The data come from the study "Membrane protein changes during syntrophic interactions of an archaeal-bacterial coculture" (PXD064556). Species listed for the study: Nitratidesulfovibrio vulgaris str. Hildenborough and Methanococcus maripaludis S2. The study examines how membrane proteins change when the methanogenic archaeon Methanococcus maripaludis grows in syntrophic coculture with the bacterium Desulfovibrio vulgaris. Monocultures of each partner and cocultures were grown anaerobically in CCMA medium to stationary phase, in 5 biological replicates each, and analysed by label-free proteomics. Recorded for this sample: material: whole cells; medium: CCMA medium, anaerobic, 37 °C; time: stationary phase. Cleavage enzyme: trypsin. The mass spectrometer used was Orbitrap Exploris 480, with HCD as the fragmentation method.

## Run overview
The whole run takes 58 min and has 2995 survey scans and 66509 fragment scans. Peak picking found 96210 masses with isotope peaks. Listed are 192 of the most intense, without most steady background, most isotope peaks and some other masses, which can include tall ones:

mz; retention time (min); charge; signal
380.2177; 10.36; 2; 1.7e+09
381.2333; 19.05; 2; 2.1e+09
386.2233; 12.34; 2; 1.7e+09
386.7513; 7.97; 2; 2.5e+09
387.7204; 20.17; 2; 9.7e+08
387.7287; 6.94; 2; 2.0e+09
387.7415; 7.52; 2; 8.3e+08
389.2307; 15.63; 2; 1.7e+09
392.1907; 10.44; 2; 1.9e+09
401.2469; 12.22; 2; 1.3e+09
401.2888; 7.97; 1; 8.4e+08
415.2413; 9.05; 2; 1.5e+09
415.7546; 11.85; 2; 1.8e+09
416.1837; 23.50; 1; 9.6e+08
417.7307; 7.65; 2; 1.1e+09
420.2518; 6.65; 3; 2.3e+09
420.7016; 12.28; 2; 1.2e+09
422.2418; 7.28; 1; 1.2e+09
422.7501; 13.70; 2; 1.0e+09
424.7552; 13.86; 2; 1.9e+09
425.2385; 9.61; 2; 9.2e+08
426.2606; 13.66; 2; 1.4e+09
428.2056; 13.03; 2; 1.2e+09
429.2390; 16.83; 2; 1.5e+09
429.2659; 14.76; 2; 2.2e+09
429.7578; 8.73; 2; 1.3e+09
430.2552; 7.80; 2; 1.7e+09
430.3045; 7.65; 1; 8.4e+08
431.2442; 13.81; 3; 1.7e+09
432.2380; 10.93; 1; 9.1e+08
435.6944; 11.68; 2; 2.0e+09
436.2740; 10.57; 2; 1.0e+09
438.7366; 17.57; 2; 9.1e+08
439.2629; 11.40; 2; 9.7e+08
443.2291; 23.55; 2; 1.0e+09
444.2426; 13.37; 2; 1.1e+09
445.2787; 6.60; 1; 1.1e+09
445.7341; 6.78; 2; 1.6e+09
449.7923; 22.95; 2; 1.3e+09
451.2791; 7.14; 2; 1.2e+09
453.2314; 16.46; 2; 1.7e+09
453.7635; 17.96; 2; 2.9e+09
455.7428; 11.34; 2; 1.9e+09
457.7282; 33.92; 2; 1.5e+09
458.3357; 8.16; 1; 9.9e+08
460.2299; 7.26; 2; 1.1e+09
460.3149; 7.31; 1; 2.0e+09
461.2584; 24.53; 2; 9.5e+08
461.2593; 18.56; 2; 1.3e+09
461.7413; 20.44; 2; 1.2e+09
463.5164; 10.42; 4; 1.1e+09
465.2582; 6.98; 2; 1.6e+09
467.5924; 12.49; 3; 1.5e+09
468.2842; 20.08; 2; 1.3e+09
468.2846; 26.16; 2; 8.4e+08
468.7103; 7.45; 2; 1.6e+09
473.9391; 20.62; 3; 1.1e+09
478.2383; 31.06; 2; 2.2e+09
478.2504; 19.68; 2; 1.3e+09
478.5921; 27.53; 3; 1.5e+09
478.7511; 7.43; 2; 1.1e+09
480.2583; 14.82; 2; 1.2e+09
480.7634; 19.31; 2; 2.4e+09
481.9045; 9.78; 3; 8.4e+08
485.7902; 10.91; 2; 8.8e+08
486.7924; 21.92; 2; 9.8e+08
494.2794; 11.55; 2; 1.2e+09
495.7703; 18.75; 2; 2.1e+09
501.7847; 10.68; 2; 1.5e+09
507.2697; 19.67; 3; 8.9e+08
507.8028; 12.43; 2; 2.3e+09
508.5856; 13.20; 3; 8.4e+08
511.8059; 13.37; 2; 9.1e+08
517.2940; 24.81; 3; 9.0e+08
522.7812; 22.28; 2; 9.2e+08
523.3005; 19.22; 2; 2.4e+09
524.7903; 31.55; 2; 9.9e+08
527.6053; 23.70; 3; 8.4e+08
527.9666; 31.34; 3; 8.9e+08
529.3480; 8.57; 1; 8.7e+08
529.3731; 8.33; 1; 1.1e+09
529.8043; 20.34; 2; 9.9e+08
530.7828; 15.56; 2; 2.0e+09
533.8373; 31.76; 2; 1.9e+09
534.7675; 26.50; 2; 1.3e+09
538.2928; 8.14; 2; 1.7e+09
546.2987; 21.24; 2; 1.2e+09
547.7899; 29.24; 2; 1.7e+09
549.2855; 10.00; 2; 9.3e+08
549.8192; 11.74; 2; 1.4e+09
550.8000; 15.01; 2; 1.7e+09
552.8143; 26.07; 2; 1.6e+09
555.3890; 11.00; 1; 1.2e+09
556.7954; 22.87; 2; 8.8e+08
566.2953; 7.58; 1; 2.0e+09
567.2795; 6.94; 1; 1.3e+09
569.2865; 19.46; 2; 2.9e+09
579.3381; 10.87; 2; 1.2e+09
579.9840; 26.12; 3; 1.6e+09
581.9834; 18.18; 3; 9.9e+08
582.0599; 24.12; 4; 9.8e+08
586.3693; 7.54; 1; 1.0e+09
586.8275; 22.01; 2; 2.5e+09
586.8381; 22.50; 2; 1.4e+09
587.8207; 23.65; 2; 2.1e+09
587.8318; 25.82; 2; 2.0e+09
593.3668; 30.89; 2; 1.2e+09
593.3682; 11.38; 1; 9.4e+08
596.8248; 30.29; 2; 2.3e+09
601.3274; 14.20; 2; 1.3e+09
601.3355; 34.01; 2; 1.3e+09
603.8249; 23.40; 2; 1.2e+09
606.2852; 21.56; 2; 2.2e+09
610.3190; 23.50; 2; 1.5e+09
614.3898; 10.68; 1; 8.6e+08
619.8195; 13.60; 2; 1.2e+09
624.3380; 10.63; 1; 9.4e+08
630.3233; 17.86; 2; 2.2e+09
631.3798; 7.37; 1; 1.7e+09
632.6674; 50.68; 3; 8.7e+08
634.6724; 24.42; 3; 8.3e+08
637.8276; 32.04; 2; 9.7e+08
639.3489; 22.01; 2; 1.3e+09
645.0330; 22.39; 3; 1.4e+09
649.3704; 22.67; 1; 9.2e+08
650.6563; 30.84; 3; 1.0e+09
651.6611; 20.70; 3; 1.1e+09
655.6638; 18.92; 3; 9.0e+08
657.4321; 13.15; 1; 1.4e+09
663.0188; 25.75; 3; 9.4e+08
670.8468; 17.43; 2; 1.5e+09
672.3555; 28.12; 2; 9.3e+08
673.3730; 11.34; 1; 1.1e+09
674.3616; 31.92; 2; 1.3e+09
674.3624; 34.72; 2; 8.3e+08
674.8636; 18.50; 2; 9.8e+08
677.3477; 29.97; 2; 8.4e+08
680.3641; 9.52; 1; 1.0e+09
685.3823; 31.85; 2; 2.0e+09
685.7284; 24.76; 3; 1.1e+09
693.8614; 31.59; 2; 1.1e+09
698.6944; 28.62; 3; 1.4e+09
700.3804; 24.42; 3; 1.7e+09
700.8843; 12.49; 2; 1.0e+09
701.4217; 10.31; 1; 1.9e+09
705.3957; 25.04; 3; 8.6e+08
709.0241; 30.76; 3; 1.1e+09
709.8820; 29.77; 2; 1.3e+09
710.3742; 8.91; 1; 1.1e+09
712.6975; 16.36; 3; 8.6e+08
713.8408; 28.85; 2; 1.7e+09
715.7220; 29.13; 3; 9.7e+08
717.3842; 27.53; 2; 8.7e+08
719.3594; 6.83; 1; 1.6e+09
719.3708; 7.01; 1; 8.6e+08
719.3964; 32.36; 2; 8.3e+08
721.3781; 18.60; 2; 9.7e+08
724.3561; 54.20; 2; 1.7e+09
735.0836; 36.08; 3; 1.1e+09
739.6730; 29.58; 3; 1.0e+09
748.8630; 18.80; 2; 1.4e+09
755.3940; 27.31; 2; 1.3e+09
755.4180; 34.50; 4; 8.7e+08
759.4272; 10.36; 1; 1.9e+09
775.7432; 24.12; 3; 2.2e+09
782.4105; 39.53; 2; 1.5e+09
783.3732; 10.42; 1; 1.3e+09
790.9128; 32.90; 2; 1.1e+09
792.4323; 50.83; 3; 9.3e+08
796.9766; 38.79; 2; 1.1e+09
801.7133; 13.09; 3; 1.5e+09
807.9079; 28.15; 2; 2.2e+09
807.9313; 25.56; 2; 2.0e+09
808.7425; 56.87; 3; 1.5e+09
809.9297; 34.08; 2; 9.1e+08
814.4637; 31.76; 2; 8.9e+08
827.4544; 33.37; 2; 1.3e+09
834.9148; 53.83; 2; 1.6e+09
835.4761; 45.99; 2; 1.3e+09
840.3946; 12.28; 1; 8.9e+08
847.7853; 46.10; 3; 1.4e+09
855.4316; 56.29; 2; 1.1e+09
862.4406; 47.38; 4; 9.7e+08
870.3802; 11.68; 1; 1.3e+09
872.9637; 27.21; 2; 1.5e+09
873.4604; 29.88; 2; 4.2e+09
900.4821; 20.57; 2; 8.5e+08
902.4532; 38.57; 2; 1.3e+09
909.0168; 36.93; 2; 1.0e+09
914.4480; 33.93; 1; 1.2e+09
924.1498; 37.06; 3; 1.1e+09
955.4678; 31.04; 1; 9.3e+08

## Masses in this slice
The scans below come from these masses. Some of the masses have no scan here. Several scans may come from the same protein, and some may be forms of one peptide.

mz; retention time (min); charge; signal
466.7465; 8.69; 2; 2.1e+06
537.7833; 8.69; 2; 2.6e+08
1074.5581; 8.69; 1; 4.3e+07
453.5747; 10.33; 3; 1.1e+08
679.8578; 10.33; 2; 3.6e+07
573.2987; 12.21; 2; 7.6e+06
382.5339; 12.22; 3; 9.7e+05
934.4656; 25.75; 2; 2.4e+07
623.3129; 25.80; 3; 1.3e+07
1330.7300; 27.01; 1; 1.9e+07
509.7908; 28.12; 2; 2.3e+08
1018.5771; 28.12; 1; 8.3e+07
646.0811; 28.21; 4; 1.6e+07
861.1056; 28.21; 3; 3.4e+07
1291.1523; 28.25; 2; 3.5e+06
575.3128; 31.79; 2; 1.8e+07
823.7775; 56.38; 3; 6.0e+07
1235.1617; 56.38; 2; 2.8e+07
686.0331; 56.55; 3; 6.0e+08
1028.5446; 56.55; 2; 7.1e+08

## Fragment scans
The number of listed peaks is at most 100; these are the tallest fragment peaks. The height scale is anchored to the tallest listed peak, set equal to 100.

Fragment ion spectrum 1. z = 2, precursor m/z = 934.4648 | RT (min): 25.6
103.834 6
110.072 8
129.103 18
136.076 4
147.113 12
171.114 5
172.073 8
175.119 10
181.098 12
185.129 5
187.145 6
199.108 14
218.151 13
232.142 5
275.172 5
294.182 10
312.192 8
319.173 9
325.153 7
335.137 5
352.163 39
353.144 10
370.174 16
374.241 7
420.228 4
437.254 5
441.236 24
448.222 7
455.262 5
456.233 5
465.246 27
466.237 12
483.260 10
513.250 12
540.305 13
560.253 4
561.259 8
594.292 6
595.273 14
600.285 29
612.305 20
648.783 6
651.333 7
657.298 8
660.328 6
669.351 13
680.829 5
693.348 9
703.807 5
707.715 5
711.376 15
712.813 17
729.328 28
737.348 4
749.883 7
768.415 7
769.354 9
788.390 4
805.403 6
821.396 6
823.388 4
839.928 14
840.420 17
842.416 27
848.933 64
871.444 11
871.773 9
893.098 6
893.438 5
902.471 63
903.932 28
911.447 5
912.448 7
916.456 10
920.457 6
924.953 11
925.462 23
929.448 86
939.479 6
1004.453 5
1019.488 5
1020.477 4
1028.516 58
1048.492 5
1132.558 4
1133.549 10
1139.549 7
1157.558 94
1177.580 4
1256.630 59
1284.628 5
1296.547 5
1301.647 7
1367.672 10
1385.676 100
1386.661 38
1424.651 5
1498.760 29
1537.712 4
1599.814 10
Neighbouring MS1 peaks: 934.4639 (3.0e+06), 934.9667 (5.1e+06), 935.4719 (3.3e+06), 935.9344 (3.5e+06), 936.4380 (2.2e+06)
Proposed sequence: GNPTIEVEVSLESGHSGR, high, 99%
Protein: Enolase (eno, Q72F92, Nitratidesulfovibrio vulgaris)
Labelled peaks: y1 (175.119); y2 (232.142); y3 (319.173); y4 (456.233); y5 (513.250); y6 (600.285); y7 (729.328); y8 (842.416); y9 (929.448); y10 (1028.516); y11 (1157.558); y12 (1256.630); y13 (1385.676); y13++ (693.348); y14 (1498.760); y14++ (749.883); y15 (1599.814); y16++ (848.933); b2 (172.073); b4 (370.174); b5 (483.260); b6 (612.305); b7 (711.376); b8 (840.420); b9 (939.479); y9-H2O (911.447); y11-H2O (1139.549); y13-H2O (1367.672); y16-H2O++ (839.928); b4-H2O (352.163); b4-NH3 (353.144); b5-H2O (465.246); b5-NH3 (466.237); b6-H2O (594.292); b6-NH3 (595.273); b8-NH3 (823.388); a5 (455.262); precursor-H2O++ (925.462); int(PT-CO) (171.114); int(PT-H2O) (181.098); int(PT) (199.108); int(PTI-H2O) (294.182); int(PTI) (312.192); int(PTIE) (441.236); int(PTIEV) (540.305); int(PTIEVE) (669.351); imm(H) (110.072)

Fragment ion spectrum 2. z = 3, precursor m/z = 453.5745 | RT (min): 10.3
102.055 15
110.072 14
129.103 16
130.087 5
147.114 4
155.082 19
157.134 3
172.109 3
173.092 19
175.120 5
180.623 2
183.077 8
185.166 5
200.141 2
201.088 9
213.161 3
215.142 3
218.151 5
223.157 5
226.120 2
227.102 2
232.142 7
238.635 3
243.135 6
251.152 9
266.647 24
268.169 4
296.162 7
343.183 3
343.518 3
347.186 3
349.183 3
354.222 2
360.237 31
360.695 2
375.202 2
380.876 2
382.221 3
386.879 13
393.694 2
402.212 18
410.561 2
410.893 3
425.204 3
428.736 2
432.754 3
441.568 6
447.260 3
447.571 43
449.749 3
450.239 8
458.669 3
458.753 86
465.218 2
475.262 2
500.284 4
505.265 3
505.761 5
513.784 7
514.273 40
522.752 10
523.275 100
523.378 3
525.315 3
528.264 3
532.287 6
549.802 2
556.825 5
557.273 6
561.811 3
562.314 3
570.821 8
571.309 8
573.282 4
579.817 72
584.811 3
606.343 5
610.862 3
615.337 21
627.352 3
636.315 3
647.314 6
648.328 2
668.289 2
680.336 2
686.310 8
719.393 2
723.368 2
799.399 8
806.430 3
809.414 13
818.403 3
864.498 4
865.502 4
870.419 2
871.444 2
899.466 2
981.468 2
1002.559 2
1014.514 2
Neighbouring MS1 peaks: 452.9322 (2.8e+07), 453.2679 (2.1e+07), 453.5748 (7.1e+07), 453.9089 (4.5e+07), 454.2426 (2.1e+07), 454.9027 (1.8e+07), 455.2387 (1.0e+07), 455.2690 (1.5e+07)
Proposed sequence: EALELRDGDKGR, high, 99%
Protein: Enolase (eno, Q72F92, Nitratidesulfovibrio vulgaris)
Labelled peaks: y1 (175.120); y2 (232.142); y3 (360.237); y3++ (180.623); y4 (475.262); y5 (532.287); y5++ (266.647); y6 (647.314); y7++ (402.212); y8++ (458.753); y9++ (523.275); y10++ (579.817); y10+++ (386.879); y11++ (615.337); y11+++ (410.561); b2 (201.088); y3-NH3++ (172.109); y5-H2O (514.273); y7-NH3++ (393.694); y8-NH3 (899.466); y8-H2O++ (449.749); y8-NH3++ (450.239); y10-NH3++ (571.309); b2-H2O (183.077); b3-H2O (296.162); b4-H2O (425.204); b7-H2O (809.414); b9-H2O (981.468); a1 (102.055); a2 (173.092); precursor-H2O+++ (447.571); int(LE-CO) (215.142); int(LE) (243.135); y11+++ M+1 (410.893)

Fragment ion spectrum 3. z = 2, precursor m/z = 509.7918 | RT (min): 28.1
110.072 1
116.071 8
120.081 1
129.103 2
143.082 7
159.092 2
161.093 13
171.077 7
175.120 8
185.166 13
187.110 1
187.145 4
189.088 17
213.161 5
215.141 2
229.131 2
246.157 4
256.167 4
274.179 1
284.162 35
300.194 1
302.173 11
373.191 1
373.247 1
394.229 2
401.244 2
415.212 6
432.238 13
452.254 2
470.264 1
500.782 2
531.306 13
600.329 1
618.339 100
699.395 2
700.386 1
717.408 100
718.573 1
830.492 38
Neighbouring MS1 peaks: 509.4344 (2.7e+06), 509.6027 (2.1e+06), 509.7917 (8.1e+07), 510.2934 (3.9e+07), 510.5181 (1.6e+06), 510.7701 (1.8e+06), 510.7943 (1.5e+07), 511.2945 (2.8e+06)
Proposed sequence: STIVSVWAR, high, 99%
Protein: Enolase (eno, Q72F92, Nitratidesulfovibrio vulgaris)
Labelled peaks: y1 (175.120); y2 (246.157); y3 (432.238); y4 (531.306); y5 (618.339); y6 (717.408); y7 (830.492); b2 (189.088); b3 (302.173); b4 (401.244); y2-NH3 (229.131); y3-NH3 (415.212); y5-H2O (600.329); y6-H2O (699.395); y6-NH3 (700.386); b2-H2O (171.077); b3-H2O (284.162); b5-H2O (470.264); a2 (161.093); a3 (274.179); a4 (373.247); precursor-H2O++ (500.782); int(IV-CO) (185.166); int(VS) (187.110); int(TI-CO) (187.145); int(IV) (213.161); int(TI) (215.141); int(IVS) (300.194); int(SVW) (373.191); imm(W) (159.092)

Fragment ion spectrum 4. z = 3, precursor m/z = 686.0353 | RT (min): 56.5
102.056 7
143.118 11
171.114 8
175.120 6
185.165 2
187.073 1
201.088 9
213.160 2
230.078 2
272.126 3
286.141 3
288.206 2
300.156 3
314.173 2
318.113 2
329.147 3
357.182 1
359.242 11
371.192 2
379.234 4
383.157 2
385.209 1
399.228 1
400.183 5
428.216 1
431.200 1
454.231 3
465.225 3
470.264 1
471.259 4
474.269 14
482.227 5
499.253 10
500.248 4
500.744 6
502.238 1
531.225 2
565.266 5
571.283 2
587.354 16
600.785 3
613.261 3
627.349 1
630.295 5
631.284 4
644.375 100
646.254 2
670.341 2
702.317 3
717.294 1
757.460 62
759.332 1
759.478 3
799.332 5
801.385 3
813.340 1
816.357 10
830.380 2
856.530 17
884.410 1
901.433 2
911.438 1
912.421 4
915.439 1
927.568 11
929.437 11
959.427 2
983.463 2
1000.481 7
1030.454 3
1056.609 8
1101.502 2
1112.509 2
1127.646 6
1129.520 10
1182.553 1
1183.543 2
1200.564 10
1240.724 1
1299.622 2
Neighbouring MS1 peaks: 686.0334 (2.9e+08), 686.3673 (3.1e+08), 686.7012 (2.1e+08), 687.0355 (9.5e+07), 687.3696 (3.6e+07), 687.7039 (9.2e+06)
Proposed sequence: AVDNVMGEIAEAVIGLDALR, high, 99%
Protein: Enolase (eno, Q72F92, Nitratidesulfovibrio vulgaris)
Labelled peaks: y1 (175.120); y2 (288.206); y3 (359.242); y4 (474.269); y5 (587.354); y6 (644.375); y7 (757.460); y7++ (379.234); y8 (856.530); y9 (927.568); y10 (1056.609); y11 (1127.646); y12 (1240.724); b2 (171.114); b3 (286.141); b4 (400.183); b5 (499.253); b6 (630.295); b8 (816.357); b9 (929.437); b10 (1000.481); b11 (1129.520); b12 (1200.564); b13 (1299.622); y6-NH3 (627.349); b4-NH3 (383.157); b5-NH3 (482.227); b6-NH3 (613.261); b8-NH3 (799.332); b9-H2O (911.438); b9-NH3 (912.421); b10-NH3 (983.463); b12-H2O (1182.553); b12-NH3 (1183.543); a2 (143.118); a5 (471.259); int(VI-CO) (185.165); int(GE) (187.073); int(AE) (201.088); int(VI) (213.160); int(DN) (230.078); int(AEA) (272.126); int(GEI) (300.156); int(EIA) (314.173); int(MGE) (318.113); int(VDN) (329.147); int(GEIA) (371.192); int(IAEA) (385.209); int(IGLD) (399.228); int(VDNV) (428.216); int(MGEI) (431.200); imm(E) (102.056)

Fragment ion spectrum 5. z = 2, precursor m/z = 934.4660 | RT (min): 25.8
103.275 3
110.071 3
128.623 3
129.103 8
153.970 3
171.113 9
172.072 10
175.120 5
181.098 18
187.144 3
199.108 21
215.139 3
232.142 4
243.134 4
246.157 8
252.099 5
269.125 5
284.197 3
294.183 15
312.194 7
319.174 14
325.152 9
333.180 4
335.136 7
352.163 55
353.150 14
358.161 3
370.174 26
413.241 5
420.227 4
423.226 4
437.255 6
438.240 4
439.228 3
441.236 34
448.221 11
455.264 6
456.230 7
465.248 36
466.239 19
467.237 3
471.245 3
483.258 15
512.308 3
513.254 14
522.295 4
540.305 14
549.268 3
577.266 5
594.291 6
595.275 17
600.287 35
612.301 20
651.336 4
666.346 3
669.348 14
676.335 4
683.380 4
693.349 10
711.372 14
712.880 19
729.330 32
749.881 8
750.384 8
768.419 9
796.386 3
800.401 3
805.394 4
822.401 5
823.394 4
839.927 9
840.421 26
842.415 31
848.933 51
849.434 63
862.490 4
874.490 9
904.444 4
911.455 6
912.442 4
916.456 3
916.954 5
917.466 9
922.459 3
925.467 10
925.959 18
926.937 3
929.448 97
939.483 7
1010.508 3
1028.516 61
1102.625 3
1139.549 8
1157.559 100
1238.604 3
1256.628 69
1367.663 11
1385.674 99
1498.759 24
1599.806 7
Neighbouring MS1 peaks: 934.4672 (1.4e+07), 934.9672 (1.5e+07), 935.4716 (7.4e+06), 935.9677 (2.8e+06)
Same precursor as scan 1 and at about the same time. Shared peaks include scan 1's y10, y11, y12, y13, y14, y14++, y15 and y16++.
Proposed sequence: GNPTIEVEVSLESGHSGR, high, 99%
Protein: Enolase (eno, Q72F92, Nitratidesulfovibrio vulgaris)
Labelled peaks: y1 (175.120); y2 (232.142); y3 (319.174); y4 (456.230); y5 (513.254); y6 (600.287); y7 (729.330); y8 (842.415); y9 (929.448); y10 (1028.516); y11 (1157.559); y12 (1256.628); y13 (1385.674); y14 (1498.759); y14++ (749.881); y15 (1599.806); y15++ (800.401); y16++ (848.933); b2 (172.072); b3 (269.125); b4 (370.174); b5 (483.258); b6 (612.301); b7 (711.372); b8 (840.421); b9 (939.483); y10-H2O (1010.508); y11-H2O (1139.549); y13-H2O (1367.663); y16-H2O++ (839.927); b3-NH3 (252.099); b4-H2O (352.163); b4-NH3 (353.150); b5-H2O (465.248); b6-H2O (594.291); b6-NH3 (595.275); b8-H2O (822.401); b8-NH3 (823.394); b9-NH3 (922.459); a5 (455.264); a7 (683.380); precursor-H2O++ (925.467); precursor-NH3++ (925.959); int(PT-CO) (171.113); int(PT-H2O) (181.098); int(TI-CO) (187.144); int(PT) (199.108); int(TI) (215.139); int(IE) (243.134); int(PTI-H2O) (294.183); int(PTI) (312.194); int(EVE) (358.161); int(PTIE) (441.236); int(IEVE) (471.245); int(PTIEV) (540.305); int(PTIEVE) (669.348); imm(H) (110.071); y14++ M+1 (750.384); y16++ M+1 (849.434)

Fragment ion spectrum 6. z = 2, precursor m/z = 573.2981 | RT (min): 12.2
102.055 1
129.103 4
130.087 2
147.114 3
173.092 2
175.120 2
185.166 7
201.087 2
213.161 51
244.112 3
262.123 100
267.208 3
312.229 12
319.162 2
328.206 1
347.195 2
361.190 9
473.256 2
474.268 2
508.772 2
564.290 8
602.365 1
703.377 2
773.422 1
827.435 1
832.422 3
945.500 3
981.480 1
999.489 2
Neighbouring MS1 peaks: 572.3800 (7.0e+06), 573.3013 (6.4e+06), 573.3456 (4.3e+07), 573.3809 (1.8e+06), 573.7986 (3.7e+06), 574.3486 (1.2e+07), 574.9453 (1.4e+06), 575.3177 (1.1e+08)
Relative to scan 2, this peptide measures about 213.12 Da lighter. Shared peaks include scan 2's b2. Moved by the same mass, divided by the ion's charge: that scan's y3 to 147.114 (y1 here), y5 to 319.162 (y3 here), y10++ to 473.256 (y8++ here), y11++ to 508.772 (y9++ here).
Proposed sequence: EALELRDGDK, high, 99%
Protein: Enolase (eno, Q72F92, Nitratidesulfovibrio vulgaris)
Labelled peaks: y1 (147.114); y3 (319.162); y6 (703.377); y7 (832.422); y8 (945.500); y8++ (473.256); y9++ (508.772); b2 (201.087); b7 (827.435); b9 (999.489); y1-H2O (129.103); y1-NH3 (130.087); b9-H2O (981.480); a1 (102.055); a2 (173.092); precursor-H2O++ (564.290)

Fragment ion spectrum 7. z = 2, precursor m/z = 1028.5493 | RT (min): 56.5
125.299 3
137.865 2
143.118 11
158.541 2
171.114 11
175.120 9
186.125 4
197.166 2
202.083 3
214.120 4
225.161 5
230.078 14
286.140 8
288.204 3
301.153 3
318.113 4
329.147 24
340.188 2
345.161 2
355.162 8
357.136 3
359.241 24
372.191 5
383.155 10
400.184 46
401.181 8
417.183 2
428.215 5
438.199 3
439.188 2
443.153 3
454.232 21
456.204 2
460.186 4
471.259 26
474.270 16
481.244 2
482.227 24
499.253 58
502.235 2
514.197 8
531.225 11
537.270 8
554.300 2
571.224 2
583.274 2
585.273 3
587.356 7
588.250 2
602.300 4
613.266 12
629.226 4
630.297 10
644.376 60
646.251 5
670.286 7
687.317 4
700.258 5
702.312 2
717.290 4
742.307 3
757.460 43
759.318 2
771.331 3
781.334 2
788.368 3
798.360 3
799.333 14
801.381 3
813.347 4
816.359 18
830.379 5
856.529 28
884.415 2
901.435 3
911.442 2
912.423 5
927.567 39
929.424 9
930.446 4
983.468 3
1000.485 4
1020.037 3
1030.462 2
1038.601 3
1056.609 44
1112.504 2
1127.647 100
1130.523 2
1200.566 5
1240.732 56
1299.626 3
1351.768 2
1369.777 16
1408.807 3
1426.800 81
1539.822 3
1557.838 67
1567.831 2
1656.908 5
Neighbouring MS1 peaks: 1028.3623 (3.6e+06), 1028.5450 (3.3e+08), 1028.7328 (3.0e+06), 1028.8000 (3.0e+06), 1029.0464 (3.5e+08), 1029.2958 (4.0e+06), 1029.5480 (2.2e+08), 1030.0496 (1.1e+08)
The same neutral mass as scan 4, at another charge and at about the same time. Shared peaks include that scan's y5, y6, y7, y8, y9, y10, y11 and y12.
Proposed sequence: AVDNVMGEIAEAVIGLDALR, high, 99%
Protein: Enolase (eno, Q72F92, Nitratidesulfovibrio vulgaris)
Labelled peaks: y1 (175.120); y2 (288.204); y3 (359.241); y4 (474.270); y5 (587.356); y6 (644.376); y7 (757.460); y8 (856.529); y9 (927.567); y10 (1056.609); y11 (1127.647); y12 (1240.732); y13 (1369.777); y14 (1426.800); y15 (1557.838); y16 (1656.908); b2 (171.114); b3 (286.140); b4 (400.184); b5 (499.253); b6 (630.297); b7 (687.317); b8 (816.359); b10 (1000.485); b12 (1200.566); b13 (1299.626); y10-H2O (1038.601); y13-H2O (1351.768); y15-H2O (1539.822); b4-NH3 (383.155); b5-H2O (481.244); b5-NH3 (482.227); b6-NH3 (613.266); b7-NH3 (670.286); b8-NH3 (799.333); b9-H2O (911.442); b9-NH3 (912.423); b11-NH3 (1112.504); a2 (143.118); a4 (372.191); a5 (471.259); a6 (602.300); a8 (788.368); precursor-NH3++ (1020.037); int(NV-CO) (186.125); int(DN-CO) (202.083); int(NV) (214.120); int(DN) (230.078); int(MGE) (318.113); int(VDN) (329.147); int(NVM) (345.161); int(VMGE) (417.183); int(VDNV) (428.215); int(DNVM) (460.186)

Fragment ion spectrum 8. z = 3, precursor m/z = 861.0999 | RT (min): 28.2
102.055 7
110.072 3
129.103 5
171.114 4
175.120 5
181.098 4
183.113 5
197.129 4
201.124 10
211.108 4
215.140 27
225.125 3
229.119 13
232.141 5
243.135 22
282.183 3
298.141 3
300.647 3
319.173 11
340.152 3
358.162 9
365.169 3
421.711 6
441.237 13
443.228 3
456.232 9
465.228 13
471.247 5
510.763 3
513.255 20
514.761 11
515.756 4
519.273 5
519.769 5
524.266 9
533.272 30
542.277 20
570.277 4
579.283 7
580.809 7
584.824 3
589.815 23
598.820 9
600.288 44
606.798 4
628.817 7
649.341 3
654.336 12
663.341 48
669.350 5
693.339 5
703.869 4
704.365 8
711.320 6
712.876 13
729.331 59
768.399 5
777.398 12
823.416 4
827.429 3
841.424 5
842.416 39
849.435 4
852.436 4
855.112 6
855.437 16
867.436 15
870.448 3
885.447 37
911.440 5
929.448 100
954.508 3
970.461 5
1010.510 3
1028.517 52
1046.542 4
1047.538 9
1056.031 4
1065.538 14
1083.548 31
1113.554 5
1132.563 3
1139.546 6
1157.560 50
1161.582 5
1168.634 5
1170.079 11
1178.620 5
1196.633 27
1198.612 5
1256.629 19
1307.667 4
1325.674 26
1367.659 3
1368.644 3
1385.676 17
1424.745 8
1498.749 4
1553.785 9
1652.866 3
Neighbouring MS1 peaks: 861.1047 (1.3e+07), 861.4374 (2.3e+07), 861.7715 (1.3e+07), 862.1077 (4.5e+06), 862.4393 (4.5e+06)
Compared with scan 5, this peptide measures about 713.36 Da heavier. The peaks in common include that scan's y7, y8, y9, y10, y11, y12, y13 and y14. Moved by the same mass: scan 5's b2 to 885.447 (b8 here), b4 to 1083.548 (b10 here), b5 to 1196.633 (b11 here), b6 to 1325.674 (b12 here), b7 to 1424.745 (b13 here).
Proposed sequence: EILDSRGNPTIEVEVSLESGHSGR, fairly high, 90%
Protein: Enolase (eno, Q72F92, Nitratidesulfovibrio vulgaris)
Labelled peaks: y1 (175.120); y2 (232.141); y3 (319.173); y4 (456.232); y5 (513.255); y6 (600.288); y6++ (300.647); y7 (729.331); y7++ (365.169); y8 (842.416); y8++ (421.711); y9 (929.448); y9++ (465.228); y10 (1028.517); y10++ (514.761); y11 (1157.560); y11++ (579.283); y12 (1256.629); y12++ (628.817); y13 (1385.676); y13++ (693.339); y14 (1498.749); y20++ (1056.031); y21++ (1113.554); y22++ (1170.079); b2 (243.135); b4 (471.247); b8 (885.447); b8++ (443.228); b10 (1083.548); b10++ (542.277); b11 (1196.633); b11++ (598.820); b12 (1325.674); b12++ (663.341); b13 (1424.745); b13++ (712.876); b14 (1553.785); b14++ (777.398); b15 (1652.866); b16++ (870.448); y7-H2O (711.320); y9-H2O (911.440); y10-H2O (1010.510); y11-H2O (1139.546); y11-H2O++ (570.277); y13-H2O (1367.659); y13-NH3 (1368.644); y22-NH3++ (1161.582); b2-H2O (225.125); b8-H2O (867.436); b10-H2O (1065.538); b10-H2O++ (533.272); b11-H2O (1178.620); b11-H2O++ (589.815); b12-H2O (1307.667); b12-H2O++ (654.336); b13-H2O++ (703.869); b13-NH3++ (704.365); b14-H2O++ (768.399); a1 (102.055); a2 (215.140); a11 (1168.634); int(SL-H2O) (183.113); int(SL) (201.124); int(LD) (229.119); int(EVE-H2O) (340.152); int(EVE) (358.162); int(PTIE) (441.237); int(PTIEVE) (669.350); imm(H) (110.072)

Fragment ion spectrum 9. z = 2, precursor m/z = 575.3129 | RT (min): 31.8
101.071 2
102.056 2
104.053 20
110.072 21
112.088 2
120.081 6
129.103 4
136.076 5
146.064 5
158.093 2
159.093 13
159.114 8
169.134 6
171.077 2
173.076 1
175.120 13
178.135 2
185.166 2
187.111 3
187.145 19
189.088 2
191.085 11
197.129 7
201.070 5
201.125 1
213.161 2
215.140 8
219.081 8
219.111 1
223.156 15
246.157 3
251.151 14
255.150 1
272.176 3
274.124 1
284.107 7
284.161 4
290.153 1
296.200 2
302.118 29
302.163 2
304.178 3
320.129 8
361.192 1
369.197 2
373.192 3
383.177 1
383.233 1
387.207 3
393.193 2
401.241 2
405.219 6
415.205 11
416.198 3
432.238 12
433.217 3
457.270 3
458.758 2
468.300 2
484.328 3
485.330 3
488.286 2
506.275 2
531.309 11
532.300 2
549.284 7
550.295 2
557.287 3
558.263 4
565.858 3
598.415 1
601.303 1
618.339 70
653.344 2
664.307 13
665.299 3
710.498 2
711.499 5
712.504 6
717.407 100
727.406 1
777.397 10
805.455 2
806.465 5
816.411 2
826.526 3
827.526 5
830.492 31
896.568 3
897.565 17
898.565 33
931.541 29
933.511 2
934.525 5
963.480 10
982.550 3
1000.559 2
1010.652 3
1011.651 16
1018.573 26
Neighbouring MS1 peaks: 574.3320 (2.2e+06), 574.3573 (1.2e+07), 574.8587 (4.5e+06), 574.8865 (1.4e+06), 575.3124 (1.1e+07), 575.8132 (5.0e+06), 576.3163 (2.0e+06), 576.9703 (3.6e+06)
Relative to scan 3, this peptide measures about 131.04 Da heavier. Recurring here: scan 3's y1, y2, y3, y4, y5, y6 and y7. Moved by the same mass: that scan's b2 to 320.129 (b3 here), b3 to 433.217 (b4 here).
Proposed sequence: MSTIVSVWAR, high, 99%
Protein: Enolase (eno, Q72F92, Nitratidesulfovibrio vulgaris)
Labelled peaks: y1 (175.120); y2 (246.157); y3 (432.238); y4 (531.309); y5 (618.339); y6 (717.407); y7 (830.492); y8 (931.541); y9 (1018.573); b2 (219.081); b3 (320.129); b4 (433.217); y1-NH3 (158.093); y8-H2O++ (457.270); y9-H2O (1000.559); b2-H2O (201.070); b3-H2O (302.118); b4-H2O (415.205); b6-H2O (601.303); a2 (191.085); a4 (405.219); int(ST-H2O) (171.077); int(IV-CO) (185.166); int(TI-CO) (187.145); int(ST) (189.088); int(TI-H2O) (197.129); int(IV) (213.161); int(TI) (215.140); int(SVW) (373.192); int(STIV) (401.241); imm(M) (104.053); imm(R-NH3) (112.088); imm(W) (159.093)

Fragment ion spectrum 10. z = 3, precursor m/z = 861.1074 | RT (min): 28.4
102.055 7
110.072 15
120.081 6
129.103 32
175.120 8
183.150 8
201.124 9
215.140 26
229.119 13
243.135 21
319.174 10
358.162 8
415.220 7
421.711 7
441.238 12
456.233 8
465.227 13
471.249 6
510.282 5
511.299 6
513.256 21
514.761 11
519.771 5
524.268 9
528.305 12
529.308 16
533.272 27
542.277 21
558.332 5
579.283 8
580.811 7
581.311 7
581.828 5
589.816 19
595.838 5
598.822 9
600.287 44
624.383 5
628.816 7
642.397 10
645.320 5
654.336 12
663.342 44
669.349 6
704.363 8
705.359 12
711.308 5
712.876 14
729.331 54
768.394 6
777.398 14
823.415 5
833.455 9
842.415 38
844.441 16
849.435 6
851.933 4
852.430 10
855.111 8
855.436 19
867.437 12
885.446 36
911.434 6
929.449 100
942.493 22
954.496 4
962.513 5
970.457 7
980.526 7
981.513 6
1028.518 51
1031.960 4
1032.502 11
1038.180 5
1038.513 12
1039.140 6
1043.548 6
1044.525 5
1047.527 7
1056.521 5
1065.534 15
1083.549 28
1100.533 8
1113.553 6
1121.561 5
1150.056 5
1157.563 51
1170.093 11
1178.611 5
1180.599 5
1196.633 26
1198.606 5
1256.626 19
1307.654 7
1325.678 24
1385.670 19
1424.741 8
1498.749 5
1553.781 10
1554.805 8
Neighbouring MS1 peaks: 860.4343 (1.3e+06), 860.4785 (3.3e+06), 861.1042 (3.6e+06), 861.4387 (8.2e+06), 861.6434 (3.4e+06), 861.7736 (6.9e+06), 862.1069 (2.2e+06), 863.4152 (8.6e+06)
The same precursor as scan 8 and at about the same time. Shared peaks include that scan's y11, y11++, y12, y12++, y13, y14, y21++ and y22++.
Proposed sequence: EILDSRGNPTIEVEVSLESGHSGR, high, 99%
Protein: Enolase (eno, Q72F92, Nitratidesulfovibrio vulgaris)
Labelled peaks: y1 (175.120); y3 (319.174); y4 (456.233); y5 (513.256); y6 (600.287); y7 (729.331); y8 (842.415); y8++ (421.711); y9 (929.449); y9++ (465.227); y10 (1028.518); y10++ (514.761); y11 (1157.563); y11++ (579.283); y12 (1256.626); y12++ (628.816); y13 (1385.670); y14 (1498.749); y21++ (1113.553); y22++ (1170.093); b2 (243.135); b4 (471.249); b8 (885.446); b10 (1083.549); b10++ (542.277); b11 (1196.633); b11++ (598.822); b12 (1325.678); b12++ (663.342); b13 (1424.741); b13++ (712.876); b14 (1553.781); b14++ (777.398); y9-H2O (911.434); y20-NH3++ (1047.527); b8-H2O (867.437); b10-H2O (1065.534); b10-H2O++ (533.272); b11-H2O (1178.611); b11-H2O++ (589.816); b12-H2O (1307.654); b12-H2O++ (654.336); b13-NH3++ (704.363); b14-H2O++ (768.394); a1 (102.055); a2 (215.140); precursor-NH3+++ (855.436); int(SL) (201.124); int(LD) (229.119); int(EVE) (358.162); int(VEVS) (415.220); int(PTIE) (441.238); int(PTIEVE) (669.349); imm(H) (110.072)

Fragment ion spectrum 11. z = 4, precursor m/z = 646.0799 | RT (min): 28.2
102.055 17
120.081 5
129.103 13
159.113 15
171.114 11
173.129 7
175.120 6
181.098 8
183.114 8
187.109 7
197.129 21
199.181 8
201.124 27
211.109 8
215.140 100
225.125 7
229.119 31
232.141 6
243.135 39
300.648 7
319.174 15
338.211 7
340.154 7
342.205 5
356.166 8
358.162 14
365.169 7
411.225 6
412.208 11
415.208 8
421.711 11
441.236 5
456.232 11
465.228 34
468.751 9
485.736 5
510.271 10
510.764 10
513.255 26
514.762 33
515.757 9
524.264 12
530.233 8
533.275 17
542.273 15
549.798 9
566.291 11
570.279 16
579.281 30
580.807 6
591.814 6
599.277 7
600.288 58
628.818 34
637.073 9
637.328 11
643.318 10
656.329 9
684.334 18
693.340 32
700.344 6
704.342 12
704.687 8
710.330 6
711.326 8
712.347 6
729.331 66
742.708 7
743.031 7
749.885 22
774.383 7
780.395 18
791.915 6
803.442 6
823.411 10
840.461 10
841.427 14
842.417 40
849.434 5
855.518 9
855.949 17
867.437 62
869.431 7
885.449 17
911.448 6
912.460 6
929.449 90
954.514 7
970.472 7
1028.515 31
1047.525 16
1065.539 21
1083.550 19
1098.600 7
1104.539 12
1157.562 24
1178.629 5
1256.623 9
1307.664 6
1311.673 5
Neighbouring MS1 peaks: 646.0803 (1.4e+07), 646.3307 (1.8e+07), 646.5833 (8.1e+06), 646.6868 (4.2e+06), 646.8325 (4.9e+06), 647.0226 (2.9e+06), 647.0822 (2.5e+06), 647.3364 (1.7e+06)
Same neutral mass as scan 10, in a different charge state and at about the same time. The peaks in common include that scan's y9, y9++, y10, y10++, y11, y11++, y12 and y12++.
Proposed sequence: EILDSRGNPTIEVEVSLESGHSGR, high, 99%
Protein: Enolase (eno, Q72F92, Nitratidesulfovibrio vulgaris)
Labelled peaks: y1 (175.120); y2 (232.141); y3 (319.174); y4 (456.232); y5 (513.255); y6 (600.288); y6++ (300.648); y7 (729.331); y7++ (365.169); y8 (842.417); y8++ (421.711); y9 (929.449); y9++ (465.228); y10 (1028.515); y10++ (514.762); y11 (1157.562); y11++ (579.281); y12 (1256.623); y12++ (628.818); y13++ (693.340); y14++ (749.885); y16+++ (566.291); y22+++ (780.395); b2 (243.135); b8 (885.449); b10 (1083.550); b10++ (542.273); y7-H2O (711.326); y7-H2O++ (356.166); y11-H2O++ (570.279); y13-H2O++ (684.334); y20-NH3++ (1047.525); y21-H2O++ (1104.539); b2-H2O (225.125); b3-H2O (338.211); b8-H2O (867.437); b10-H2O (1065.539); b10-H2O++ (533.275); b11-H2O (1178.629); b12-H2O (1307.664); a1 (102.055); a2 (215.140); int(VS-CO) (159.113); int(SL-CO) (173.129); int(SL-H2O) (183.114); int(VS) (187.109); int(SL) (201.124); int(LD) (229.119); int(EVE-H2O) (340.154); int(ILD) (342.205); int(EVE) (358.162); int(SRGN) (415.208); int(PTIE) (441.236)

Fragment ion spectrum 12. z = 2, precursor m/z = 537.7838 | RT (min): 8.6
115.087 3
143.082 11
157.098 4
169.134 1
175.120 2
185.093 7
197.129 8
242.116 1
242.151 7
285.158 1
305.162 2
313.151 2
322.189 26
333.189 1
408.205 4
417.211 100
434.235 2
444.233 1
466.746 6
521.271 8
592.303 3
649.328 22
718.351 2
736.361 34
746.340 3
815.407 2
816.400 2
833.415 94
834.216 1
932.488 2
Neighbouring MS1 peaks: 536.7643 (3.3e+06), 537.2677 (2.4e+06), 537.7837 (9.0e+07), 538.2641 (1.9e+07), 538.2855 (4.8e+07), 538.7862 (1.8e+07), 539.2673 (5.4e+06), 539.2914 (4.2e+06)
Proposed sequence: AAVPSGASTGTR, high, 99%
Protein: Enolase (eno, Q72F92, Nitratidesulfovibrio vulgaris)
Labelled peaks: y1 (175.120); y3 (333.189); y4 (434.235); y5 (521.271); y6 (592.303); y7 (649.328); y8 (736.361); y9 (833.415); y9++ (417.211); y10 (932.488); y10++ (466.746); b2 (143.082); b3 (242.151); y8-H2O (718.351); y9-H2O (815.407); y9-H2O++ (408.205); a2 (115.087); int(PS-CO) (157.098); int(VP-CO) (169.134); int(PS) (185.093); int(VP) (197.129); int(PSG) (242.116); int(PSGA) (313.151)

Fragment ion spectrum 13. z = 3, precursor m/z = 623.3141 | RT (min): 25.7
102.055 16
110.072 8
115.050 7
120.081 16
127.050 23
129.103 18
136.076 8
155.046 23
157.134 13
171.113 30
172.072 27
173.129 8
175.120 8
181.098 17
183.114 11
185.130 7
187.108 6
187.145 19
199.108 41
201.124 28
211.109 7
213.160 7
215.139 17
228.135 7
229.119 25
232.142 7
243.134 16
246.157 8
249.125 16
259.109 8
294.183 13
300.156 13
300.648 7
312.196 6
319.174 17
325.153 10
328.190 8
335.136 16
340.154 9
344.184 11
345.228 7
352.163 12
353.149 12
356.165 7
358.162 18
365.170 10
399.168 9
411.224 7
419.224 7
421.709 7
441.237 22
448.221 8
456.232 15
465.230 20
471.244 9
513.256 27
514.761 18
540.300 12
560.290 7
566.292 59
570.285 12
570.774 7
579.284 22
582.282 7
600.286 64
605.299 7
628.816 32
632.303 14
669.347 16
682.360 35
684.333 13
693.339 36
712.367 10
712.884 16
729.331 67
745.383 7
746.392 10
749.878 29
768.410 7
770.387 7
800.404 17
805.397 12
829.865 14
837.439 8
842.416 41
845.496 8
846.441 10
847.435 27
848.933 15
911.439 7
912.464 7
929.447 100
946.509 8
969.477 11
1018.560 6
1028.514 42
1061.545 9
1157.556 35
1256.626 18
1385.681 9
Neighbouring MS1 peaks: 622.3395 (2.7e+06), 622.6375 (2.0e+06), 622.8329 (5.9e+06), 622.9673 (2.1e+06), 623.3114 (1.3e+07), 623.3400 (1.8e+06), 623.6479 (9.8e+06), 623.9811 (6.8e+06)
Same neutral mass as scan 5, at another charge and at about the same time. Shared peaks include scan 5's y9, y10, y11, y12, y13, y14++, y15++ and y16++.
Proposed sequence: GNPTIEVEVSLESGHSGR, high, 99%
Protein: Enolase (eno, Q72F92, Nitratidesulfovibrio vulgaris)
Labelled peaks: y1 (175.120); y2 (232.142); y3 (319.174); y4 (456.232); y5 (513.256); y6 (600.286); y6++ (300.648); y7 (729.331); y7++ (365.170); y8 (842.416); y8++ (421.709); y9 (929.447); y9++ (465.230); y10 (1028.514); y10++ (514.761); y11 (1157.556); y11++ (579.284); y12 (1256.626); y12++ (628.816); y13 (1385.681); y13++ (693.339); y14++ (749.878); y15++ (800.404); y16++ (848.933); y16+++ (566.292); b2 (172.072); y6-H2O (582.282); y7-H2O++ (356.165); y9-H2O (911.439); y11-H2O++ (570.285); y11-NH3++ (570.774); y13-H2O++ (684.333); b2-NH3 (155.046); b4-H2O (352.163); b4-NH3 (353.149); int(PT-CO) (171.113); int(SL-CO) (173.129); int(PT-H2O) (181.098); int(SL-H2O) (183.114); int(VS) (187.108); int(TI-CO) (187.145); int(PT) (199.108); int(SL) (201.124); int(EV-H2O) (211.109); int(TI) (215.139); int(EV) (229.119); int(IE) (243.134); int(PTI-H2O) (294.183); int(PTI) (312.196); int(VEV) (328.190); int(EVE-H2O) (340.154); int(TIE) (344.184); int(EVE) (358.162); int(PTIE) (441.237); int(IEVE) (471.244); int(PTIEVE) (669.347); imm(E) (102.055); imm(H) (110.072)
Apparently also in the isolation window: ALDVTIAEAEGR/2 at m/z 622.83, with b2 (185.130); b3 (300.156); y6 (632.303); y7 (745.383); y8 (846.441)

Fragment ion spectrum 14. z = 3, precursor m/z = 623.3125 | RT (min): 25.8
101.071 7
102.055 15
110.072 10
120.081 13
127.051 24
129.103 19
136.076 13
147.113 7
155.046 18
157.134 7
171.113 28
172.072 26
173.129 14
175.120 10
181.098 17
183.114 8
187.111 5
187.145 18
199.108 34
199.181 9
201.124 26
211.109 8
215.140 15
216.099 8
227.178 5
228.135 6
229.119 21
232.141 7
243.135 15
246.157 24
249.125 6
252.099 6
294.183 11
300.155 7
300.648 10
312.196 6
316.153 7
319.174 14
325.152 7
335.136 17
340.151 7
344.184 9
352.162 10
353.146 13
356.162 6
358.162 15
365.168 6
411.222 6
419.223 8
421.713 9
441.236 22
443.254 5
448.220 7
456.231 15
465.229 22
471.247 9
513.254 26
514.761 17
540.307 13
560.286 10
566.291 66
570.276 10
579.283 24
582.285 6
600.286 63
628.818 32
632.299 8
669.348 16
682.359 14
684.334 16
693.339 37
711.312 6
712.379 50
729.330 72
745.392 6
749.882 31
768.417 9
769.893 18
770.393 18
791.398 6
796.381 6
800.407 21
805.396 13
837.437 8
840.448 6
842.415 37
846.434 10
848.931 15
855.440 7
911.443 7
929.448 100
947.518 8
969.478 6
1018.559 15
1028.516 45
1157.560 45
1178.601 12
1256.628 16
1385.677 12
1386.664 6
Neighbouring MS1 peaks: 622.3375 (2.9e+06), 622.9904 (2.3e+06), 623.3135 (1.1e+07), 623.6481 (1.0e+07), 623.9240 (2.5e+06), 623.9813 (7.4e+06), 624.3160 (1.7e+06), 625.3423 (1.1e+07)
Same neutral mass as scan 1, at another charge and at about the same time. Shared peaks include that scan's y9, y10, y11, y12, y13, y13++, y14++ and y16++.
Proposed sequence: GNPTIEVEVSLESGHSGR, high, 99%
Protein: Enolase (eno, Q72F92, Nitratidesulfovibrio vulgaris)
Labelled peaks: y1 (175.120); y2 (232.141); y3 (319.174); y4 (456.231); y5 (513.254); y6 (600.286); y6++ (300.648); y7 (729.330); y7++ (365.168); y8 (842.415); y8++ (421.713); y9 (929.448); y9++ (465.229); y10 (1028.516); y10++ (514.761); y11 (1157.560); y11++ (579.283); y12 (1256.628); y12++ (628.818); y13 (1385.677); y13++ (693.339); y14++ (749.882); y15++ (800.407); y16++ (848.931); y16+++ (566.291); b2 (172.072); y7-H2O++ (356.162); y9-H2O (911.443); y11-H2O++ (570.276); y13-H2O++ (684.334); y15-H2O++ (791.398); b2-NH3 (155.046); b3-NH3 (252.099); b4-H2O (352.162); b4-NH3 (353.146); int(PT-CO) (171.113); int(SL-CO) (173.129); int(PT-H2O) (181.098); int(SL-H2O) (183.114); int(TI-CO) (187.145); int(PT) (199.108); int(SL) (201.124); int(EV-H2O) (211.109); int(TI) (215.140); int(EV) (229.119); int(IE) (243.135); int(EVS) (316.153); int(EVE-H2O) (340.151); int(TIE) (344.184); int(EVE) (358.162); int(PTIE) (441.236); int(TIEV) (443.254); int(IEVE) (471.247); int(PTIEV) (540.307); int(PTIEVE) (669.348); imm(E) (102.055); imm(H) (110.072)
Apparently also in the isolation window: ALDVTIAEAEGR/2 at m/z 622.83, with b3 (300.155); y6 (632.299); y7 (745.392); y8 (846.434)

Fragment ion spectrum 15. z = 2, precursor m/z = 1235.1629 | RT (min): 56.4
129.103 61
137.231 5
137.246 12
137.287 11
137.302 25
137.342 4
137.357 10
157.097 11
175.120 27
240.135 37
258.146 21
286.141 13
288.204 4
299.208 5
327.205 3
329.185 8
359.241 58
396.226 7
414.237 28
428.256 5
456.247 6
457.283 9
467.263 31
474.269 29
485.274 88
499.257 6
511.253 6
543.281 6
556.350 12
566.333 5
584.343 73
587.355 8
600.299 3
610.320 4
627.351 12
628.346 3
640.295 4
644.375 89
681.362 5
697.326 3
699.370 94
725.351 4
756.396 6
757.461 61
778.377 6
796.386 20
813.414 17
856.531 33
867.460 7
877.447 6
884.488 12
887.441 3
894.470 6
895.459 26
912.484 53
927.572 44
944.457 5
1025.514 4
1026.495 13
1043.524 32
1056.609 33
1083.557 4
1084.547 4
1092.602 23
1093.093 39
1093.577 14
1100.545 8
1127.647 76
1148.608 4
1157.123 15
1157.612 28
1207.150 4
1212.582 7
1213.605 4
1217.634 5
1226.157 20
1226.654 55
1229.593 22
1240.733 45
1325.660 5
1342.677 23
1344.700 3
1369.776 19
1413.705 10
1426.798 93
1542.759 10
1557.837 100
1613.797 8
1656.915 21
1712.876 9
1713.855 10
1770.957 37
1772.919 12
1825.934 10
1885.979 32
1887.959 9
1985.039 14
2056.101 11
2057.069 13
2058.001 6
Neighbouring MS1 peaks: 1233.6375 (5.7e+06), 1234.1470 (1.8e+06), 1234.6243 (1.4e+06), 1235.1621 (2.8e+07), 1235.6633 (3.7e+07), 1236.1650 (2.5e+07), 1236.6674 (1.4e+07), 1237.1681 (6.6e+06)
Relative to scan 4, the neutral mass is about 413.23 Da heavier. The peaks in common include scan 4's y5, y6, y7, y8, y9, y10, y11 and y12. Moved by the same mass: that scan's b2 to 584.343 (b6 here), b3 to 699.370 (b7 here), b4 to 813.414 (b8 here), b5 to 912.484 (b9 here), b6 to 1043.524 (b10 here).
Proposed sequence: GVEKAVDNVMGEIAEAVIGLDALR, high, 99%
Protein: Enolase (eno, Q72F92, Nitratidesulfovibrio vulgaris)
Labelled peaks: y1 (175.120); y2 (288.204); y3 (359.241); y4 (474.269); y5 (587.355); y6 (644.375); y7 (757.461); y8 (856.531); y9 (927.572); y10 (1056.609); y11 (1127.647); y12 (1240.733); y13 (1369.776); y14 (1426.798); y15 (1557.837); y16 (1656.915); y17 (1770.957); y18 (1885.979); y19 (1985.039); y20 (2056.101); y21++ (1092.602); y22++ (1157.123); b2 (157.097); b3 (286.141); b4 (414.237); b5 (485.274); b6 (584.343); b7 (699.370); b8 (813.414); b9 (912.484); b10 (1043.524); b11 (1100.545); b12 (1229.593); b13 (1342.677); b14 (1413.705); b15 (1542.759); b16 (1613.797); b17 (1712.876); b18 (1825.934); y6-NH3 (627.351); y22-NH3++ (1148.608); b4-H2O (396.226); b5-H2O (467.263); b6-H2O (566.333); b7-H2O (681.362); b8-NH3 (796.386); b9-H2O (894.470); b9-NH3 (895.459); b10-H2O (1025.514); b10-NH3 (1026.495); b13-NH3 (1325.660); a2 (129.103); a3 (258.146); a6 (556.350); a9 (884.488); precursor-H2O++ (1226.157); precursor-NH3++ (1226.654); int(KAV) (299.208); int(EKA) (329.185); int(VEKA) (428.256)

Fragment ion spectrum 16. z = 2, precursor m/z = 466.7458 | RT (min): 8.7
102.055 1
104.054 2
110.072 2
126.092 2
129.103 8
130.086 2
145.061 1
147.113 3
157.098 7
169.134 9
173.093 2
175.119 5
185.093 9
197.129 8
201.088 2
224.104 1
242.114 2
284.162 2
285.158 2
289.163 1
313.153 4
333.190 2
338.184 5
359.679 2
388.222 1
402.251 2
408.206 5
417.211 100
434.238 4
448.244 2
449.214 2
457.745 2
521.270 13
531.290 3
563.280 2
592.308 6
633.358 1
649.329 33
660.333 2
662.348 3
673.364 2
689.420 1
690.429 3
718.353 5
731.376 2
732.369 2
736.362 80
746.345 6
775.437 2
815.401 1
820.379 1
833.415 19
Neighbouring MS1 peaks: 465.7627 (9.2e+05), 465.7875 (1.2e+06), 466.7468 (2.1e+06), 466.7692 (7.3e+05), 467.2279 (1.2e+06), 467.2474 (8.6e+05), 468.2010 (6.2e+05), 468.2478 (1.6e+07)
Against scan 12, this peptide measures about 142.08 Da lighter. The two peak together, so the shorter may have broken off the longer in the ion source. Recurring here: scan 12's y3, y4, y5, y6, y7, y8, y9 and y9++.
Proposed sequence: VPSGASTGTR, high, 99%
Protein: Enolase (eno, Q72F92, Nitratidesulfovibrio vulgaris)
Labelled peaks: y1 (175.119); y3 (333.190); y4 (434.238); y5 (521.270); y6 (592.308); y7 (649.329); y8 (736.362); y9 (833.415); y9++ (417.211); b2 (197.129); b3 (284.162); y8-H2O (718.353); y8-H2O++ (359.679); y9-H2O (815.401); y9-H2O++ (408.206); a2 (169.134); precursor-H2O++ (457.745); int(SG) (145.061); int(PS-CO) (157.098); int(PS) (185.093); int(PSG-H2O) (224.104); int(PSG) (242.114); int(PSGA) (313.153)

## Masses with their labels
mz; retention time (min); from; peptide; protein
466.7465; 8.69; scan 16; VPSGASTGTR; eno
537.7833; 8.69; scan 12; AAVPSGASTGTR; eno
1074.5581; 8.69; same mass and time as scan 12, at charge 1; AAVPSGASTGTR; eno
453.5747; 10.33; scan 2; EALELRDGDKGR; eno
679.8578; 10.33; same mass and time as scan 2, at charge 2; EALELRDGDKGR; eno
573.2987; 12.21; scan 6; EALELRDGDK; eno
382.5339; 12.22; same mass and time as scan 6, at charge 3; EALELRDGDK; eno
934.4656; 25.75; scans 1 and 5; GNPTIEVEVSLESGHSGR; eno
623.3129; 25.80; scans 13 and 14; GNPTIEVEVSLESGHSGR; eno
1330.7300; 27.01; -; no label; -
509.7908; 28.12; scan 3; STIVSVWAR; eno
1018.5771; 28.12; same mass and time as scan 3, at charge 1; STIVSVWAR; eno
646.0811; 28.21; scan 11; EILDSRGNPTIEVEVSLESGHSGR; eno
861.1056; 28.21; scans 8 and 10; EILDSRGNPTIEVEVSLESGHSGR; eno
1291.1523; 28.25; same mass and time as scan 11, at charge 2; EILDSRGNPTIEVEVSLESGHSGR; eno
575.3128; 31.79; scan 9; MSTIVSVWAR; eno
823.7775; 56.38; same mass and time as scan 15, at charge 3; GVEKAVDNVMGEIAEAVIGLDALR; eno
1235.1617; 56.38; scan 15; GVEKAVDNVMGEIAEAVIGLDALR; eno
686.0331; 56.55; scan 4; AVDNVMGEIAEAVIGLDALR; eno
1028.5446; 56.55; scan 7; AVDNVMGEIAEAVIGLDALR; eno

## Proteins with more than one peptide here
- Scans 1, 2, 3, 4, 5, 6, 7, 8, 9, 10, 11, 12, 13, 14, 15 and 16: 10 peptides of Enolase (eno, Q72F92, Nitratidesulfovibrio vulgaris). These scans cover residues 1-58 and 63-86 of its 437 residues.